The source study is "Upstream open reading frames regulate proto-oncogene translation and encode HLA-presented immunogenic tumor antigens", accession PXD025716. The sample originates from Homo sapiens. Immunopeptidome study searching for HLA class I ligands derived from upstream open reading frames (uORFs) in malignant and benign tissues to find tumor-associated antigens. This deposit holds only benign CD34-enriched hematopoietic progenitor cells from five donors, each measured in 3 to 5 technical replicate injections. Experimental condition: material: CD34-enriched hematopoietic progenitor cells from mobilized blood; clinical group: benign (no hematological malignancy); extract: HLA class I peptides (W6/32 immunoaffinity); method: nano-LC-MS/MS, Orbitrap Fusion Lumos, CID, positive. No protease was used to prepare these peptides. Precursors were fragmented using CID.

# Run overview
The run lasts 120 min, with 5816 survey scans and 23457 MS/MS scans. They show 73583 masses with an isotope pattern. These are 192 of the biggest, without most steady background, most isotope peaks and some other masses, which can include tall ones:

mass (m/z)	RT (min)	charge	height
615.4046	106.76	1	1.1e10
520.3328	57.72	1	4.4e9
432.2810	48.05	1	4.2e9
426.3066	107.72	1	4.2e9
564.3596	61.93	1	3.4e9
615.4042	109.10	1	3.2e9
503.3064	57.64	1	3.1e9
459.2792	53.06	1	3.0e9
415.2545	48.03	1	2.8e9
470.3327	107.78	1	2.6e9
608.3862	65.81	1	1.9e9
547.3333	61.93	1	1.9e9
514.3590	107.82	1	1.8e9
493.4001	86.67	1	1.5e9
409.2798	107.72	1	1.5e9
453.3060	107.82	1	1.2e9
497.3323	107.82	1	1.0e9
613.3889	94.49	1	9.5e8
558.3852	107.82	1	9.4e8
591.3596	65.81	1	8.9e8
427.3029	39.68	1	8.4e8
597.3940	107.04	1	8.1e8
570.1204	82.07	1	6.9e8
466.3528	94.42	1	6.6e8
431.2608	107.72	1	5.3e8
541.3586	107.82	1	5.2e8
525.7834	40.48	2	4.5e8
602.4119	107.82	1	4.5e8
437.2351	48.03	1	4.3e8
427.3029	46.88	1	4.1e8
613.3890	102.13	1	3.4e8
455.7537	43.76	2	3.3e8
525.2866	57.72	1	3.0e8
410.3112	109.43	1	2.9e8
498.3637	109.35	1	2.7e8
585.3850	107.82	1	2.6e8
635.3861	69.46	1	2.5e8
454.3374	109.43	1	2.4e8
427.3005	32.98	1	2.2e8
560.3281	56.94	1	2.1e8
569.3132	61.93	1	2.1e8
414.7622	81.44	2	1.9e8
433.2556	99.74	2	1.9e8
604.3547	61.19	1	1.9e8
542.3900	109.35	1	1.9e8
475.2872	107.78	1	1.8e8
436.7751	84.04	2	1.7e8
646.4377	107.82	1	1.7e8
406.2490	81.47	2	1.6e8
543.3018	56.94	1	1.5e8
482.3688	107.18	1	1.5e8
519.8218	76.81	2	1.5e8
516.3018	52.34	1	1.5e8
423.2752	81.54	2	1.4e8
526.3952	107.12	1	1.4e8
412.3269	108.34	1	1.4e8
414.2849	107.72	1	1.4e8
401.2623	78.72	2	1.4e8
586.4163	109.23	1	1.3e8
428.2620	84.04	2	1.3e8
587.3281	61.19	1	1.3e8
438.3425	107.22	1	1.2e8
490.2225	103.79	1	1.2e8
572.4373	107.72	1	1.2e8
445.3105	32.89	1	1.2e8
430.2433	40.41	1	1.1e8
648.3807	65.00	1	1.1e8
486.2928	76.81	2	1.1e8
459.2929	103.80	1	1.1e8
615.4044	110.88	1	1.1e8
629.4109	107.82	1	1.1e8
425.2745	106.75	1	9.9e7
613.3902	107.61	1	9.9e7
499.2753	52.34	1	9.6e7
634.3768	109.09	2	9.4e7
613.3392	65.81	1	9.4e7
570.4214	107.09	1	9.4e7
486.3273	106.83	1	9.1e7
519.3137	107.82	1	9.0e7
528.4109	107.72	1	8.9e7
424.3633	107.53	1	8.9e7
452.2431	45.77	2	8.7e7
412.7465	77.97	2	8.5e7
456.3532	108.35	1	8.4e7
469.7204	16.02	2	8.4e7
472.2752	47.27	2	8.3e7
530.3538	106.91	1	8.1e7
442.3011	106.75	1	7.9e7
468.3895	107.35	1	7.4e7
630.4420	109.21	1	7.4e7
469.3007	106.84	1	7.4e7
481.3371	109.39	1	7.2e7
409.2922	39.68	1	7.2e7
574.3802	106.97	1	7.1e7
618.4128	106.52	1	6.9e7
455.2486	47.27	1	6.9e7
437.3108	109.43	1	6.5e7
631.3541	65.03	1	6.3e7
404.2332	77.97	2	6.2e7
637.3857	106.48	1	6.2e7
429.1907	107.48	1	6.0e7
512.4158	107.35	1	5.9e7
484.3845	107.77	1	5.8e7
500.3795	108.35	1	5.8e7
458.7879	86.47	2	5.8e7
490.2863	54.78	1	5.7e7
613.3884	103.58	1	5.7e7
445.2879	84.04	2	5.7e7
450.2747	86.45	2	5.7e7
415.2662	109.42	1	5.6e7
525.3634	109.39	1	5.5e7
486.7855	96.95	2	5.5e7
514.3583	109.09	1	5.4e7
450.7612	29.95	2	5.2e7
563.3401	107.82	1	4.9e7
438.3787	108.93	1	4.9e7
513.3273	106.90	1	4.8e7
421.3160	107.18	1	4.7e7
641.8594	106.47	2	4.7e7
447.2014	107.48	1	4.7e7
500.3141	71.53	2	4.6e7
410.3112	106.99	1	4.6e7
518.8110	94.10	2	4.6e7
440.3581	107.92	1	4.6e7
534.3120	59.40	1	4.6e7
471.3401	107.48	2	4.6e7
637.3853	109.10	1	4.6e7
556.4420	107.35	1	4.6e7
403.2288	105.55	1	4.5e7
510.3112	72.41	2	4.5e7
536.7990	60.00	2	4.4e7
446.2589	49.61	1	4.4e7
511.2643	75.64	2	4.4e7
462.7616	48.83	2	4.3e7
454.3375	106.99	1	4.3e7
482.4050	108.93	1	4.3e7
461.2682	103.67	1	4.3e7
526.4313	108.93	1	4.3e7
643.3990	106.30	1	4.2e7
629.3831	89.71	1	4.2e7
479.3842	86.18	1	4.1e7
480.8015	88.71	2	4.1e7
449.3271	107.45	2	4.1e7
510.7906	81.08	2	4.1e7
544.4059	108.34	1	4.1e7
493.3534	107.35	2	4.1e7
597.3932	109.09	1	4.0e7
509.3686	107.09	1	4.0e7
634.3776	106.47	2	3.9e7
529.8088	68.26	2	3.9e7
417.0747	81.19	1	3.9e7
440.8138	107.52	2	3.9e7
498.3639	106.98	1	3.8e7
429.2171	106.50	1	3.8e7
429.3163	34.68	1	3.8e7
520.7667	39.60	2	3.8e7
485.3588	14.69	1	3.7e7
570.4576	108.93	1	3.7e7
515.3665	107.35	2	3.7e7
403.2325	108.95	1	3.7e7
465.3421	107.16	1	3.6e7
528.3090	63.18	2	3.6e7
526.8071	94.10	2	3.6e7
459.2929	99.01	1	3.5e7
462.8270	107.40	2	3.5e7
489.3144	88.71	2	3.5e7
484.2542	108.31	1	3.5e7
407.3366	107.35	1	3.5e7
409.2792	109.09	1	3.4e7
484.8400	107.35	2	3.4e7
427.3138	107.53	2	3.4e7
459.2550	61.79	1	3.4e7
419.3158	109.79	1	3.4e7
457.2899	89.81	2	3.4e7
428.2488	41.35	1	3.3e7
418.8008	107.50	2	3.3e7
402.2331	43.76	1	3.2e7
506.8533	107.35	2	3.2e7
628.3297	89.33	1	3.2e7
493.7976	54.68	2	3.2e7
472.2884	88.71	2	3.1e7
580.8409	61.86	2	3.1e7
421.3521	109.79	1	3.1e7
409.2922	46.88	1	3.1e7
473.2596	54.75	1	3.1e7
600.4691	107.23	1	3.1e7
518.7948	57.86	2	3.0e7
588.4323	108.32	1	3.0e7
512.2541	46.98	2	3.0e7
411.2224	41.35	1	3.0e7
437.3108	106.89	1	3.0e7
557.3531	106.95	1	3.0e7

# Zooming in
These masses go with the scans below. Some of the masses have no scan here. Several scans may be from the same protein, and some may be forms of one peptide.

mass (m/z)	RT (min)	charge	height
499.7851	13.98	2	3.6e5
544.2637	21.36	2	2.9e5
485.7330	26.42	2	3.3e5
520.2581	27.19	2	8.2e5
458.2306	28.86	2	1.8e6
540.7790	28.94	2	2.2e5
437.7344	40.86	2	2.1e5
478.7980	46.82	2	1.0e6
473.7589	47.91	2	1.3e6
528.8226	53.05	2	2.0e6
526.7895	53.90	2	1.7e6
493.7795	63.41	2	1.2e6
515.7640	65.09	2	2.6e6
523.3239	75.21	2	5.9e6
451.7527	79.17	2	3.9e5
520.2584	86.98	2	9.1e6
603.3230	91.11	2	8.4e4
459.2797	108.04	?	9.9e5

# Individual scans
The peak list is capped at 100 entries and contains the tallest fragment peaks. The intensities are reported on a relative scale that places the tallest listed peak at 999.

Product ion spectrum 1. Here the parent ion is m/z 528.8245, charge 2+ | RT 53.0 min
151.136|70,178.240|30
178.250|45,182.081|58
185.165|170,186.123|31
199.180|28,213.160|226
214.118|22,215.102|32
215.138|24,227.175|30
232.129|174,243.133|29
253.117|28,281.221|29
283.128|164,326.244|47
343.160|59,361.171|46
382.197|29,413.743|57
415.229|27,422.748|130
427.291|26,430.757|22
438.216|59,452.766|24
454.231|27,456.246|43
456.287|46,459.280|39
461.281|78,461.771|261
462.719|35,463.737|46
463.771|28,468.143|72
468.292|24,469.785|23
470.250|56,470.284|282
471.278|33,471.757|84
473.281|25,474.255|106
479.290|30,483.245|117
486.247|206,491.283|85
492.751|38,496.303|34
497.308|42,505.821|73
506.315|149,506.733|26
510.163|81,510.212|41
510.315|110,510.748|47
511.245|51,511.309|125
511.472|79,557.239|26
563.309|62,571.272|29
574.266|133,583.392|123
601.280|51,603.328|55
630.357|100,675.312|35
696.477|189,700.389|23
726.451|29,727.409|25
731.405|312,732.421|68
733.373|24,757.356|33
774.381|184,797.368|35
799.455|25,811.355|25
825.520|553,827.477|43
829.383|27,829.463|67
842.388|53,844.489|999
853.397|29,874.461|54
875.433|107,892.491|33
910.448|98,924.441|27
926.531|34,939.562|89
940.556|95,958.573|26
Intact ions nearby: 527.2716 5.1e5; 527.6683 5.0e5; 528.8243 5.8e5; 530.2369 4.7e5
Annotated peaks:
232.129	y2 +NV
361.171	y3 +E
474.255	y4 +L
630.357	y5 +R
731.405	y6 +T
844.489	y7 +L
422.748	y7^2
479.290	y8^2 +L
213.160	b2 +VL
326.244	b3 +L
427.291	b4 +T
583.392	b5 +R
696.477	b6 +L
825.520	b7 +E
939.562	b8 +N
470.284	b8^2
214.118	y2-H2O
215.102	y2-NH3
343.160	y3-H2O
456.246	y4-H2O
413.743	y7-H2O^2
461.281	b8-H2O^2
461.771	b8-NH3^2
185.165	a2
199.180	internal-LL-CO
215.138	internal-LT
227.175	internal-LL
243.133	internal-LE
What it could be:
1) VLLTRLENV, high
Protein: Bromo adjacent homology domain-containing 1 protein (BAHD1, Q8TBE0)

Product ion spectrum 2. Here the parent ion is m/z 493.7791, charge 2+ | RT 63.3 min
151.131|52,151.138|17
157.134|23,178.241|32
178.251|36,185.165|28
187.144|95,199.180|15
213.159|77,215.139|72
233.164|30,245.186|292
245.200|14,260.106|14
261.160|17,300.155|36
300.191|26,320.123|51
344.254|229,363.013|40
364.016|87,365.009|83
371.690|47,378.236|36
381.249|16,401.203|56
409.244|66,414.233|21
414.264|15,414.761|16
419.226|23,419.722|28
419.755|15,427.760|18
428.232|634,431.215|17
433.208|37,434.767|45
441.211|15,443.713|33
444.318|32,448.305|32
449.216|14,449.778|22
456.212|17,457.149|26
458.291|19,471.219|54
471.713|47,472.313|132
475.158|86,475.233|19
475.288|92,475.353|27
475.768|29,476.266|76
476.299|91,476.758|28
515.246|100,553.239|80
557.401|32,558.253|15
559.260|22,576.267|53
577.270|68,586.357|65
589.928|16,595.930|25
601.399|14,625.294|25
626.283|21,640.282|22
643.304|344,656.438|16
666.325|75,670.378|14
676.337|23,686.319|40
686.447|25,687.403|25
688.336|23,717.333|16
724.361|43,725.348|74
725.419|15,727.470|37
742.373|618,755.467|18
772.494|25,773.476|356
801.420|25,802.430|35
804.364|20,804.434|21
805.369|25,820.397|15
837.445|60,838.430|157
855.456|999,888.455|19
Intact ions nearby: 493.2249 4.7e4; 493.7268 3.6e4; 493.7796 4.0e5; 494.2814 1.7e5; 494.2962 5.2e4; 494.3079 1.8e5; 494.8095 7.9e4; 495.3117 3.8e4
Annotated peaks:
245.186	y2 +LL
344.254	y3 +V
472.313	y4 +Q
586.357	y5 +N
687.403	y6 +T
802.430	y7 +D
300.155	b3 +ALD
401.203	b4 +T
515.246	b5 +N
643.304	b6 +Q
742.373	b7 +V
855.456	b8 +L
670.378	y6-NH3
625.294	b6-H2O
626.283	b6-NH3
724.361	b7-H2O
725.348	b7-NH3
837.445	b8-H2O
838.430	b8-NH3
157.134	a2
185.165	internal-VL-CO
213.159	internal-VL
What it could be:
1) ALDTNQVLL, high
Protein: Neurotrophin receptor-interacting factor homolog (ZNF274, Q96GC6)
Likely interfering peptide: TLSEIKALL/2 at m/z 494.31, with b2 215.139, b4 431.215, y4 444.318, y5 557.401, y6 686.447, y7 773.476

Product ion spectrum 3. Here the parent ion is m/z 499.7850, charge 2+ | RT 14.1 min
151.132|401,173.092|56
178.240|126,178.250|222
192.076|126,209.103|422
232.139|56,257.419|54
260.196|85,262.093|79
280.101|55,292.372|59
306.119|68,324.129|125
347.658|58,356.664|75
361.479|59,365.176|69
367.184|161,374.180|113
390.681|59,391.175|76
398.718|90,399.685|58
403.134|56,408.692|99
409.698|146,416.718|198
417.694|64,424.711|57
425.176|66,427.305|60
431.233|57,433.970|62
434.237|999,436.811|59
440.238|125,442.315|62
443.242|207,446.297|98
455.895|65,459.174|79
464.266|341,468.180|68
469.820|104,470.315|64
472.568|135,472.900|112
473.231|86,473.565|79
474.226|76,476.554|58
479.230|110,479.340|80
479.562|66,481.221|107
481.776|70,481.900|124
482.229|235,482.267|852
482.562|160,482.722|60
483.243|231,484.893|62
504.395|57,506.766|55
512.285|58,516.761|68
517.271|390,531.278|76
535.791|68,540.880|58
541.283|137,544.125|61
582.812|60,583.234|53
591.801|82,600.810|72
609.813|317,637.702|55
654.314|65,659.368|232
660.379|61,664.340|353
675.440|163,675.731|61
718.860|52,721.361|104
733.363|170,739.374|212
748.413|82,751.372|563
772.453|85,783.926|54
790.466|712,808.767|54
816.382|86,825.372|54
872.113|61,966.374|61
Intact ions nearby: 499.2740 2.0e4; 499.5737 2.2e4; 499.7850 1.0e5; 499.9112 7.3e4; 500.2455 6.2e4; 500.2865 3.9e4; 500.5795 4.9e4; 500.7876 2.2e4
Annotated peaks:
260.196	y2 +KL
446.297	y4 +SV
675.440	y6 +TK
790.466	y7 +D
464.266	y8^2 +H
209.103	b2 +AH
324.129	b3 +D
425.176	b4 +T
739.374	b7 +KSV
434.237	b8^2 +K
772.453	y7-H2O
306.119	b3-H2O
721.361	b7-H2O
What it could be:
1) AHDTKSVKL, high
Protein: 1-phosphatidylinositol 4,5-bisphosphate phosphodiesterase beta-2 (PLCB2, Q00722)

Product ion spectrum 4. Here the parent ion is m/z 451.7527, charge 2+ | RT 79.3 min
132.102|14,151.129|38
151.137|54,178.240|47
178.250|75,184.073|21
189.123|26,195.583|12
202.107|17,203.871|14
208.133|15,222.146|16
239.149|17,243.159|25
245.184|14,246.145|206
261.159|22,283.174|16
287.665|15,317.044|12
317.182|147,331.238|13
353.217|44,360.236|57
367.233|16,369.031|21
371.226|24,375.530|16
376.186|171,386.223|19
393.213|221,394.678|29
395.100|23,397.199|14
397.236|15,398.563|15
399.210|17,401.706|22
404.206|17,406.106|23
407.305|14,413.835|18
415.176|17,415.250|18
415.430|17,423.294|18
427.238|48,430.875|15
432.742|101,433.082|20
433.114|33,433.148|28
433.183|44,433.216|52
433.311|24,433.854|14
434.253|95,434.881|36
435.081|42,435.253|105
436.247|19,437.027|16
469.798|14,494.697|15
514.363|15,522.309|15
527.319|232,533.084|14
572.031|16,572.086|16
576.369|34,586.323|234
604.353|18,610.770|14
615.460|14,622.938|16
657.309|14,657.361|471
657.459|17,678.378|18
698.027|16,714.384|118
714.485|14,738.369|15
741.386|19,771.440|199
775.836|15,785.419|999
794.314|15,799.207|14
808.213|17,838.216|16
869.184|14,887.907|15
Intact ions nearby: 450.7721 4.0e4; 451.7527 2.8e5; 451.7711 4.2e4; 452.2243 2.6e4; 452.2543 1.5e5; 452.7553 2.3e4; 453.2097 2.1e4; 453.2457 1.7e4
Annotated peaks:
189.123	y2 +AV
246.145	y3 +G
317.182	y4 +A
527.319	y6 +PL
261.159	b2 +FL
376.186	b3 +D
586.323	b5 +PL
657.361	b6 +A
714.384	b7 +G
785.419	b8 +A
What it could be:
1) FLDPLAGAV, high
Protein: WAS protein family homolog 2 (WASH2P, Q6VEQ5) (or a close relative)

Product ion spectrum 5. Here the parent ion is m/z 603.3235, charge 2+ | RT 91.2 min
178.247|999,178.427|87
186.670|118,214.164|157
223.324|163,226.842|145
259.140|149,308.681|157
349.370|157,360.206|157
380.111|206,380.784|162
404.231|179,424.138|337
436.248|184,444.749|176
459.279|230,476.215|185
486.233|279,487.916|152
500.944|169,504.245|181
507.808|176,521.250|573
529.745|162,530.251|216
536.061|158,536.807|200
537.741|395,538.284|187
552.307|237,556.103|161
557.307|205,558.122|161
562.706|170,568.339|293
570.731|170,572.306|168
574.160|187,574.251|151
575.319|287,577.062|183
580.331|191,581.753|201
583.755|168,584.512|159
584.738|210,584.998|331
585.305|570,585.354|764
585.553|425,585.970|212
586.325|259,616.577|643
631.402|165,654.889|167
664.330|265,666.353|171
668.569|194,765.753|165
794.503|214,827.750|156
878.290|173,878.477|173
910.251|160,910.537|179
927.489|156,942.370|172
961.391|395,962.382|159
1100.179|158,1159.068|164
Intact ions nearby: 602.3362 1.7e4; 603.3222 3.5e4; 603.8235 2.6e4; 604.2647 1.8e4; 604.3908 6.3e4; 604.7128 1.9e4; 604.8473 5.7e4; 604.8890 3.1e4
Annotated peaks: none made
What it could be: none found

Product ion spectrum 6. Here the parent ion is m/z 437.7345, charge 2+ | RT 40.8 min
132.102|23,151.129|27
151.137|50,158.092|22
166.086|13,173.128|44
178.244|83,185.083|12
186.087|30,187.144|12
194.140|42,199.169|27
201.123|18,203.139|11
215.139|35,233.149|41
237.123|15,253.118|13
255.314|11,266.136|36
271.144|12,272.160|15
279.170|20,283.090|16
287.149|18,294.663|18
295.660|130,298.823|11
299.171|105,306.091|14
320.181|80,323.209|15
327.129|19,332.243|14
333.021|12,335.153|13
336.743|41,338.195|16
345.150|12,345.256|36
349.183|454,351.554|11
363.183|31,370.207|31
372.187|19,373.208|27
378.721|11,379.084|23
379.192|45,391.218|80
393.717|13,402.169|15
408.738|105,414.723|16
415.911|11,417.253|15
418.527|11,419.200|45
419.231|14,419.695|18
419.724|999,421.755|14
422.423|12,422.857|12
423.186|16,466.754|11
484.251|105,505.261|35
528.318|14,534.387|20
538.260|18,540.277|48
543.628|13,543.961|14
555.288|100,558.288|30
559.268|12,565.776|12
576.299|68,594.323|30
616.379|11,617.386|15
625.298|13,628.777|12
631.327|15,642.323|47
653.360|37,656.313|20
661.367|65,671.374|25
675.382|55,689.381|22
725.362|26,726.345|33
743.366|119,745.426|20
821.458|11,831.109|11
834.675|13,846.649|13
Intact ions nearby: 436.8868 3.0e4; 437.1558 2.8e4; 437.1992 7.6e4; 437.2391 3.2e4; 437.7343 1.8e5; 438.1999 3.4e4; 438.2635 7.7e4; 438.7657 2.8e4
Annotated peaks:
132.102	y1 +L
233.149	y2 +T
320.181	y3 +S
391.218	y4 +A
505.261	y5 +N
576.299	y6 +A
689.381	y7 +I
186.087	b2 +NA
299.171	b3 +I
370.207	b4 +A
484.251	b5 +N
555.288	b6 +A
642.323	b7 +S
743.366	b8 +T
215.139	y2-H2O
373.208	y4-H2O
558.288	y6-H2O
559.268	y6-NH3
671.374	y7-H2O
538.260	b6-NH3
625.298	b7-NH3
725.362	b8-H2O
726.345	b8-NH3
158.092	a2
What it could be:
1) NAIANASTL, high
Protein: U2 small nuclear ribonucleoprotein A' (SNRPA1, P09661)

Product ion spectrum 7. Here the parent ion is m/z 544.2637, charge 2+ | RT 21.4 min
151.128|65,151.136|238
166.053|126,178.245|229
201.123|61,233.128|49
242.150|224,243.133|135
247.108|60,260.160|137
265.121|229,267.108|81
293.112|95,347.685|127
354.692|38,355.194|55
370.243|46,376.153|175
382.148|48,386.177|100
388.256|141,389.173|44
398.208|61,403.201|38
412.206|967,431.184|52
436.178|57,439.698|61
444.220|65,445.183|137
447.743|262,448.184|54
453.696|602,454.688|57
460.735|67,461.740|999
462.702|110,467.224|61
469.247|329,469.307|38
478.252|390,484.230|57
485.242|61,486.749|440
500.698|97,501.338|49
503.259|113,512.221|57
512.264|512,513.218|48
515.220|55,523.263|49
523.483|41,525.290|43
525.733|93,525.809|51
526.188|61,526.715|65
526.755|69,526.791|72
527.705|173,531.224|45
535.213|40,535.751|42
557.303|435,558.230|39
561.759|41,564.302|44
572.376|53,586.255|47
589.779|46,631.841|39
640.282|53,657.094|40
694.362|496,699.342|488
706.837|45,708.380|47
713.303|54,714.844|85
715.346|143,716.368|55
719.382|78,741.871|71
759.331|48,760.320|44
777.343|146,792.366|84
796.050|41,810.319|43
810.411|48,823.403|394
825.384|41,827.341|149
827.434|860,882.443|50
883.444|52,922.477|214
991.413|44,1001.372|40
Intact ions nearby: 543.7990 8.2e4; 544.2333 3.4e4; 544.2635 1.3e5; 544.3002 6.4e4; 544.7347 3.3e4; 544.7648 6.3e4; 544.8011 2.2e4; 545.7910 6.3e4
Annotated peaks:
166.053	y1 +M[Oxidation]
265.121	y2 +V
531.224	y4 +HE
715.346	y6 +AI
486.749	y8^2 +RT
444.220	b4
557.303	b5 +I
694.362	b6 +H
347.685	b6^2
823.403	b7 +E
412.206	b7^2
922.477	b8 +V
461.740	b8^2
201.123	y2-CH4SO
376.153	y3-H2O
467.224	y4-CH4SO
403.201	b7-H2O^2
512.264	precursor-CH4SO^2
535.751	precursor-NH3^2
What it could be:
1) DRTAIHEVM[Oxidation], high
Protein: DNA replication licensing factor MCM3 (MCM3, P25205) (or a close relative)

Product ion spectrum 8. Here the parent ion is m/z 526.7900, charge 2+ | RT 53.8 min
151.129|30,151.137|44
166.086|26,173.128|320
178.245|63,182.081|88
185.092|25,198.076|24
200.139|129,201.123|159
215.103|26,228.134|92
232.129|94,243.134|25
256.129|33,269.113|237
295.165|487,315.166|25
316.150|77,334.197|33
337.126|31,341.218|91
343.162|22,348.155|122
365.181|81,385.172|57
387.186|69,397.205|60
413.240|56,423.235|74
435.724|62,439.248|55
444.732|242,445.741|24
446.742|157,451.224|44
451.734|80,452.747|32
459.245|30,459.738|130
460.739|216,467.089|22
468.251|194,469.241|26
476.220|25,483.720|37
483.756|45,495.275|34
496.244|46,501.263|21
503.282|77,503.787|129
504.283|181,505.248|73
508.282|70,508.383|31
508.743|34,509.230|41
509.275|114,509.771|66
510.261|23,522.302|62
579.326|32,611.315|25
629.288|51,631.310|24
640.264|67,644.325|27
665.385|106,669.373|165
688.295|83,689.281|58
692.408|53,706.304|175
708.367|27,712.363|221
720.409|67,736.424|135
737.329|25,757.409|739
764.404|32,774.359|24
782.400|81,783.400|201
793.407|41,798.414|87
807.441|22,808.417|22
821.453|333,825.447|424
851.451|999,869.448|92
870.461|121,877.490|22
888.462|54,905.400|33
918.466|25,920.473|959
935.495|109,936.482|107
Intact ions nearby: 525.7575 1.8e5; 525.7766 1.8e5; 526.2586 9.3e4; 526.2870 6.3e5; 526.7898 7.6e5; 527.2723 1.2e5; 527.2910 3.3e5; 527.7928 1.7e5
Annotated peaks:
232.129	y2 +NV
611.315	y5 +HIE
712.363	y6 +T
825.447	y7 +L
228.134	b2 +NL
341.218	b3 +L
579.326	b5 +TH
692.408	b6 +I
821.453	b7 +E
935.495	b8 +N
468.251	b8^2
215.103	y2-NH3
343.162	y3-H2O
807.441	y7-H2O
808.417	y7-NH3
918.466	b8-NH3
459.245	b8-H2O^2
459.738	b8-NH3^2
200.139	a2
What it could be:
1) NLLTHIENV, high
Protein: PHD finger protein 20-like protein 1 (PHF20L1, A8MW92)
Likely interfering peptide: SLDAKEIYL/2 at m/z 526.29, with b2 201.123, y2 295.165, b3 316.150, b4 387.186, b6 644.325, y5 665.385, y6 736.424, b7 757.409, y7 851.451, b8 920.473

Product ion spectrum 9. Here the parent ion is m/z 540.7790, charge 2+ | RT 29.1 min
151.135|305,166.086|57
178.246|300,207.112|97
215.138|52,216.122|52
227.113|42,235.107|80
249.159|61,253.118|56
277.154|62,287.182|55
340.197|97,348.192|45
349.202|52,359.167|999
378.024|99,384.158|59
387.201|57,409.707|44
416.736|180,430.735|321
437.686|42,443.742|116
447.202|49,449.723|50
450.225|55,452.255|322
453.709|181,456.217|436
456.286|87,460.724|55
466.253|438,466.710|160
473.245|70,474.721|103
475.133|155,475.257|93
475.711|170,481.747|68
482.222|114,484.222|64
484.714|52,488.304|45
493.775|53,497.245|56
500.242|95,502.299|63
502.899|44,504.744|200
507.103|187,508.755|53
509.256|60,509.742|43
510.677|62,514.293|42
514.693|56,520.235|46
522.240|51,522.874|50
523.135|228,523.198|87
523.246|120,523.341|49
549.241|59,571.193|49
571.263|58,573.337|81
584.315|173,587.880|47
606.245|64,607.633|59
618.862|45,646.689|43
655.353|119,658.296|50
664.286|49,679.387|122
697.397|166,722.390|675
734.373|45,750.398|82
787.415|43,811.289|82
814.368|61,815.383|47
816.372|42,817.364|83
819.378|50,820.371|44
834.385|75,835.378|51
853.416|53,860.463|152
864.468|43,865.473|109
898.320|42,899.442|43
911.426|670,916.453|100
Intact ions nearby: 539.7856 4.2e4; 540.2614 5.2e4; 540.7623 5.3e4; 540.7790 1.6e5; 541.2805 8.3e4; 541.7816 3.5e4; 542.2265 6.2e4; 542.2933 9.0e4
Annotated peaks:
384.158	y3 +YAM
497.245	y4 +L
722.390	y6 +PK
359.167	b3 +SRD
456.217	b4 +P
584.315	b5 +K
697.397	b6 +L
349.202	b6^2
860.463	b7 +Y
430.735	b7^2
466.253	b8^2 +A
227.113	b2-NH3
679.387	b6-H2O
340.197	b6-H2O^2
348.192	internal-LYA
502.299	internal-PKLY
573.337	internal-PKLYA
What it could be:
1) SRDPKLYAM, high
Protein: Phosphatidylinositol 4,5-bisphosphate 3-kinase catalytic subunit gamma isoform (PIK3CG, P48736)

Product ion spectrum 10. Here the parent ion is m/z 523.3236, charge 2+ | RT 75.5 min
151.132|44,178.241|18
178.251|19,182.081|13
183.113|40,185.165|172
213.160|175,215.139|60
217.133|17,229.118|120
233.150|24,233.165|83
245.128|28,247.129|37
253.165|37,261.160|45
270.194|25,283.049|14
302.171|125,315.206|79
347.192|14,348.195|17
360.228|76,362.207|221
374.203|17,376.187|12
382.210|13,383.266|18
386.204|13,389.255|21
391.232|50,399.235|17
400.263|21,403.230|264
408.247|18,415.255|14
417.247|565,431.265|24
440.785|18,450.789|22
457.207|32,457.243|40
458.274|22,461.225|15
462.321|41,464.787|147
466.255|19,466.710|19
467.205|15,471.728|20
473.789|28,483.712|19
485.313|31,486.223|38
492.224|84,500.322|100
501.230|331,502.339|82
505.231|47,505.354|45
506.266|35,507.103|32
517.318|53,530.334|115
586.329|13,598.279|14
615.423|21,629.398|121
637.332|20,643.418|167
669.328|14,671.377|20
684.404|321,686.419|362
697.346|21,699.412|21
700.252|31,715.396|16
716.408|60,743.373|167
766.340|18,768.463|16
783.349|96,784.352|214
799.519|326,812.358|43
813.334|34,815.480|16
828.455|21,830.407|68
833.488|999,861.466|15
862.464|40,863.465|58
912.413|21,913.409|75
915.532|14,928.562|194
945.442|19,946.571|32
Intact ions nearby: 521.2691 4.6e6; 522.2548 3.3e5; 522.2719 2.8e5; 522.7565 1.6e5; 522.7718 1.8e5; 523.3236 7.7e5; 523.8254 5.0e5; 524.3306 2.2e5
Annotated peaks:
247.129	y2 +EV
403.230	y3 +R
629.398	y5 +LL
315.206	y5^2
686.419	y6 +G
833.488	y7 +F
946.571	y8 +L
473.789	y8^2
213.160	b2 +VL
360.228	b3 +F
417.247	b4 +G
530.334	b5 +L
643.418	b6 +L
799.519	b7 +R
400.263	b7^2
928.562	b8 +E
464.787	b8^2
229.118	y2-H2O
386.204	y3-NH3
815.480	y7-H2O
408.247	y7-H2O^2
399.235	b4-H2O
185.165	a2
389.255	a4
502.339	a5
615.423	a6
233.165	internal-LF-CO
261.160	internal-LF
270.194	internal-LR
431.265	internal-LFGL
What it could be:
1) VLFGLLREV, high
Protein: Pre-mRNA-splicing factor ATP-dependent RNA helicase PRP16 (DHX38, Q92620)

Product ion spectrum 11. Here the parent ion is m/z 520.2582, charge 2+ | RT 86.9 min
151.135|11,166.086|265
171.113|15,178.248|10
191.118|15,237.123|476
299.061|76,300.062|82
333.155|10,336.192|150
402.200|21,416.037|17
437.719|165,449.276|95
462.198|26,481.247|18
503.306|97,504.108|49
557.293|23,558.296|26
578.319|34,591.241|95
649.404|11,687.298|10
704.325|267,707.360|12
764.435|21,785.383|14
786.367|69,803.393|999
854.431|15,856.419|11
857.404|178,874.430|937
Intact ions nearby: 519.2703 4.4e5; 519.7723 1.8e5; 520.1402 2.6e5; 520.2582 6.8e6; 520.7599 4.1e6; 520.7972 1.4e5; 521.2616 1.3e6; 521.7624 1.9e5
Annotated peaks:
166.086	y1 +F
237.123	y2 +A
336.192	y3 +V
449.276	y4 +L
578.319	y5 +E
707.360	y6 +E
854.431	y7 +F
333.155	b3 +NAF
462.198	b4 +E
591.241	b5 +E
704.325	b6 +L
803.393	b7 +V
874.430	b8 +A
687.298	b6-NH3
785.383	b7-H2O
786.367	b7-NH3
856.419	b8-H2O
857.404	b8-NH3
171.113	internal-VA
What it could be:
1) NAFEELVAF, high
Protein: DNA replication licensing factor MCM3 (MCM3, P25205)

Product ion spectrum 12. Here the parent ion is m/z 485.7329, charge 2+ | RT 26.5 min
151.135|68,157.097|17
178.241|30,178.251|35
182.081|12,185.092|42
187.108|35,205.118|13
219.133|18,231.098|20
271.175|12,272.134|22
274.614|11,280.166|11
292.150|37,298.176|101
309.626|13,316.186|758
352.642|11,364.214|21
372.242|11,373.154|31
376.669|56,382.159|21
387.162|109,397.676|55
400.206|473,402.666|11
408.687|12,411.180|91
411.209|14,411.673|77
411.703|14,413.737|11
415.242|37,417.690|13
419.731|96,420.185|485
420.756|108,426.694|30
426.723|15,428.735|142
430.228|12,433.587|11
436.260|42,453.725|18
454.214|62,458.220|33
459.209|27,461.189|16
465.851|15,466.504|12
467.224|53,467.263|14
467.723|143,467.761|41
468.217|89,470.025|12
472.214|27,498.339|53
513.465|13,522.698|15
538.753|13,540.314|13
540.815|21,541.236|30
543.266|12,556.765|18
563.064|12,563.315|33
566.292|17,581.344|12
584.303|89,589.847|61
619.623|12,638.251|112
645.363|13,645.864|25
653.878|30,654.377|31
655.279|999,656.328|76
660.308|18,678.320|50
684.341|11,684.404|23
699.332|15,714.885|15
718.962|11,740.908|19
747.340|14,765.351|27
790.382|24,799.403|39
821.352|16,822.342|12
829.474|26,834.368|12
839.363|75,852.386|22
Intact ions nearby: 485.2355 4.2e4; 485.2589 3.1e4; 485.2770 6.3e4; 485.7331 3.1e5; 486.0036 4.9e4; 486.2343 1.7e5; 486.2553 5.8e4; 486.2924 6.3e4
Annotated peaks:
219.133	y2 +SL
316.186	y3 +P
430.228	y4 +N
584.303	y6 +PG
699.332	y7 +D
272.134	b2 +DR
387.162	b3 +D
541.236	b5 +PG
655.279	b6 +N
376.669	b7^2 +P
839.363	b8 +S
420.185	b8^2
298.176	y3-H2O
566.292	y6-H2O
638.251	b6-NH3
821.352	b8-H2O
822.342	b8-NH3
411.180	b8-H2O^2
411.673	b8-NH3^2
157.097	internal-PS-CO
185.092	internal-PS
What it could be:
1) DRDPGNPSL, high
Protein: DnaJ homolog subfamily C member 4 (DNAJC4, Q9NNZ3)

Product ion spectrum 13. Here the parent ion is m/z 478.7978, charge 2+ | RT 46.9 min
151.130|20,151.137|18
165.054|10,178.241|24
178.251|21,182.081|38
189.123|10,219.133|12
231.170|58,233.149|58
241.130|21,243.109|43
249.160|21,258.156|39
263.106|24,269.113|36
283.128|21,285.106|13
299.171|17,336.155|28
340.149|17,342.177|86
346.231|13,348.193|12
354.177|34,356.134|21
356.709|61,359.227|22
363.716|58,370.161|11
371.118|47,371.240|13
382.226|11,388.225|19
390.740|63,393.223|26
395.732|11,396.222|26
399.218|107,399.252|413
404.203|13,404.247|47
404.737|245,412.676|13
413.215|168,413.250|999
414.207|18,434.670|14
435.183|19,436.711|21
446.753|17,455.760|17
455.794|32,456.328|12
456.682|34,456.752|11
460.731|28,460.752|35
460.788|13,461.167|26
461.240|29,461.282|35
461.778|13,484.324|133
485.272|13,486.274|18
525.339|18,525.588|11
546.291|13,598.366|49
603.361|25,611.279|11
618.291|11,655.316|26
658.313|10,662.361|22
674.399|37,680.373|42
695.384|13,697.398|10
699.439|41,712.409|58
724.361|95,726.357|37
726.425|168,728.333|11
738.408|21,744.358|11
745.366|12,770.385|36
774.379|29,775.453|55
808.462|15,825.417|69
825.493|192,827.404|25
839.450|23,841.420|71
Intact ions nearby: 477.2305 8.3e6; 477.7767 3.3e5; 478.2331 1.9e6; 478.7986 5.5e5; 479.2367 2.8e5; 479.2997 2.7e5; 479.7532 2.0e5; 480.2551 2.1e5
Annotated peaks:
231.170	y2 +VL
359.227	y3 +Q
699.439	y6 +LIN
258.156	b2 +TR
371.240	b3 +L
484.324	b4 +I
598.366	b5 +N
726.425	b6 +Q
363.716	b6^2
825.493	b7 +V
413.250	b7^2
241.130	b2-NH3
808.462	b7-NH3
404.247	b7-H2O^2
404.737	b7-NH3^2
456.328	a4
243.109	internal-NQ
342.177	internal-NQV
What it could be:
1) TRLINQVL, high
Protein: Short coiled-coil protein (SCOC, Q9UIL1)

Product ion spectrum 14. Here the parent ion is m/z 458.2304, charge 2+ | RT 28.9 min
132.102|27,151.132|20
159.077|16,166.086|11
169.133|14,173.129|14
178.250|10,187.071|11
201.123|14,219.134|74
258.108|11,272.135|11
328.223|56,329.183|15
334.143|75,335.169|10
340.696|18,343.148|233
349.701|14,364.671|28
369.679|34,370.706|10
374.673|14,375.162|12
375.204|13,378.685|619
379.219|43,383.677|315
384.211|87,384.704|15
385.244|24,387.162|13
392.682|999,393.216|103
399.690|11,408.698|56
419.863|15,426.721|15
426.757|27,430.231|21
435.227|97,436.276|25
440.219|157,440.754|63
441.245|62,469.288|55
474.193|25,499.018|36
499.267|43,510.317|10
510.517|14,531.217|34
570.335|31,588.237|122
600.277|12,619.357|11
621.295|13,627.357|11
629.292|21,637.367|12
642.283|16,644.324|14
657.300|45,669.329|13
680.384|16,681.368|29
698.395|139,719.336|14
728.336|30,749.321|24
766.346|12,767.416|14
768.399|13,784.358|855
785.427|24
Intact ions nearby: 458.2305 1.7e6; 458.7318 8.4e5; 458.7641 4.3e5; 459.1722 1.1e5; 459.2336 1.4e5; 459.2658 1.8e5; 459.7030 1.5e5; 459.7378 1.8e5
Annotated peaks:
132.102	y1 +L
328.223	y3 +PV
385.244	y4 +G
644.324	y7 +DSG
272.135	b2 +DR
387.162	b3 +D
474.193	b4 +S
531.217	b5 +G
588.237	b6 +G
343.148	b7^2 +P
784.358	b8 +V
392.682	b8^2
334.143	b7-H2O^2
766.346	b8-H2O
383.677	b8-H2O^2
What it could be:
1) DRDSGGPVL, high
Protein: Ribosomal RNA processing protein 1 homolog A (RRP1, P56182)
Likely interfering peptide: QRAITGASL/2 at m/z 458.76, with y2 219.134, b4 469.288, b5 570.335, b6 627.357, b7 698.395, b8 785.427

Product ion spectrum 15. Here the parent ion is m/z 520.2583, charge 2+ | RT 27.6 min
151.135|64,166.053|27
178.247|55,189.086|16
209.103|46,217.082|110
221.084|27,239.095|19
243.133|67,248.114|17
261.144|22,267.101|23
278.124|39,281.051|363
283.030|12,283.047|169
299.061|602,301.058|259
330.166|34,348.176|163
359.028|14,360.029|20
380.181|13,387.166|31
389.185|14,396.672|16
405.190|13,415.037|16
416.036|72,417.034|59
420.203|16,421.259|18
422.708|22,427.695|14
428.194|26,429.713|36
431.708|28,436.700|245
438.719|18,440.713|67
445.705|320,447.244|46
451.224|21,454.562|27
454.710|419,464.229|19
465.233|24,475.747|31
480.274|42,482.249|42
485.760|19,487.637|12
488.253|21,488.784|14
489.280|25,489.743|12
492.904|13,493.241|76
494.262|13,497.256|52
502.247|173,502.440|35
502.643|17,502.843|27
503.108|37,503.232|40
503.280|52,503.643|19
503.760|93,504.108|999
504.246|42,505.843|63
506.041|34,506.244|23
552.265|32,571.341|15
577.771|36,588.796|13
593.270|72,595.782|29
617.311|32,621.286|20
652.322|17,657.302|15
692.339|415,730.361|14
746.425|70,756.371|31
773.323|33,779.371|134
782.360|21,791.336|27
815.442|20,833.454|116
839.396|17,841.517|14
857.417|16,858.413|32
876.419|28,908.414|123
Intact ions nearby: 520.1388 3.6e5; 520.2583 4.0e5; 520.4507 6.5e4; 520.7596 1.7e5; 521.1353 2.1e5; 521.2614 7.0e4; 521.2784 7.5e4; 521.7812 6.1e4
Annotated peaks:
261.144	y2 +EL
348.176	y3 +S
447.244	y4 +V
782.360	y7 +M[Oxidation]ST
405.190	b3 +TRM[Oxidation]
593.270	b5 +ST
692.339	b6 +V
779.371	b7 +S
908.414	b8 +E
454.710	b8^2
243.133	y2-H2O
330.166	y3-H2O
617.311	y6-H2O
445.705	b8-H2O^2
What it could be:
1) TRM[Oxidation]STVSEL, high
Protein: Kinesin-like protein KIF2C (KIF2C, Q99661)

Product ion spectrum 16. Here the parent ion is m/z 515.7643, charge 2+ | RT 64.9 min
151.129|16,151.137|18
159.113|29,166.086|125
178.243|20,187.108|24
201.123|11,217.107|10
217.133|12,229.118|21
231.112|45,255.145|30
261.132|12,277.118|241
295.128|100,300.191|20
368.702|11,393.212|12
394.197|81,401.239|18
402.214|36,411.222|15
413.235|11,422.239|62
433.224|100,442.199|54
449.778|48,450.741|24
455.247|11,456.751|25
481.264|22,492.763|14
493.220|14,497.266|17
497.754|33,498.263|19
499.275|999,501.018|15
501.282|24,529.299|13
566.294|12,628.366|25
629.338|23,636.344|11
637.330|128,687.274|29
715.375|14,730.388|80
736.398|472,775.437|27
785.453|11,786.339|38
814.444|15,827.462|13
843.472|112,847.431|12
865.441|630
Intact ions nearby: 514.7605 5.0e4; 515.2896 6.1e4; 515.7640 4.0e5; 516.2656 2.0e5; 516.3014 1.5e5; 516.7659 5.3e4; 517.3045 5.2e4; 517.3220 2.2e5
Annotated peaks:
166.086	y1 +F
295.128	y2 +E
394.197	y3 +V
715.375	y6 +HLA
814.444	y7 +V
566.294	b5
637.330	b6 +A
736.398	b7 +V
368.702	b7^2
865.441	b8 +E
433.224	b8^2
277.118	y2-H2O
847.431	b8-H2O
201.123	internal-TV
229.118	internal-VE
What it could be:
1) DTVHLAVEF, high
Protein: Leucine-rich alpha-2-glycoprotein (LRG1, P02750)

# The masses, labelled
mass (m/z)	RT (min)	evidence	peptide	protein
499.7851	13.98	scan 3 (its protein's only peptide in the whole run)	AHDTKSVKL	PLCB2 (rests on one peptide)
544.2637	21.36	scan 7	DRTAIHEVM[Oxidation]	MCM3 (or a close relative)
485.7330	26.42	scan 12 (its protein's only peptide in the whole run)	DRDPGNPSL	DNAJC4 (rests on one peptide)
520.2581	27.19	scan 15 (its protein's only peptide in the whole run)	TRM[Oxidation]STVSEL	KIF2C (rests on one peptide)
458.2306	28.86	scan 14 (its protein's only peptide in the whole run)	DRDSGGPVL	RRP1 (rests on one peptide)
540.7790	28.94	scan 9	SRDPKLYAM	PIK3CG
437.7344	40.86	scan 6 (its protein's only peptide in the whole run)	NAIANASTL	SNRPA1 (rests on one peptide)
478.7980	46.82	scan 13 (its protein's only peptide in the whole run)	TRLINQVL	SCOC (rests on one peptide)
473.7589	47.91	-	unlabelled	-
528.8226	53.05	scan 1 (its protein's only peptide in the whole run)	VLLTRLENV	BAHD1 (rests on one peptide)
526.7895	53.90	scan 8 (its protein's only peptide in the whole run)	NLLTHIENV	PHF20L1 (rests on one peptide)
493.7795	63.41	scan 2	ALDTNQVLL	ZNF274
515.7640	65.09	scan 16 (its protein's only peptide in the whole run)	DTVHLAVEF	LRG1 (rests on one peptide)
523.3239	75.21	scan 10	VLFGLLREV	DHX38
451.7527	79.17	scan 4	FLDPLAGAV	WASH2P (or a close relative)
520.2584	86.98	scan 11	NAFEELVAF	MCM3
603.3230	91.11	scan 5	unlabelled	-
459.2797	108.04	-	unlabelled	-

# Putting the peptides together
- Scans 7 and 11: 2 peptides of DNA replication licensing factor MCM3 (MCM3, P25205). These scans cover residues 68-76 and 418-426 of its 808 residues. 1 of the peptides could also come from a close relative.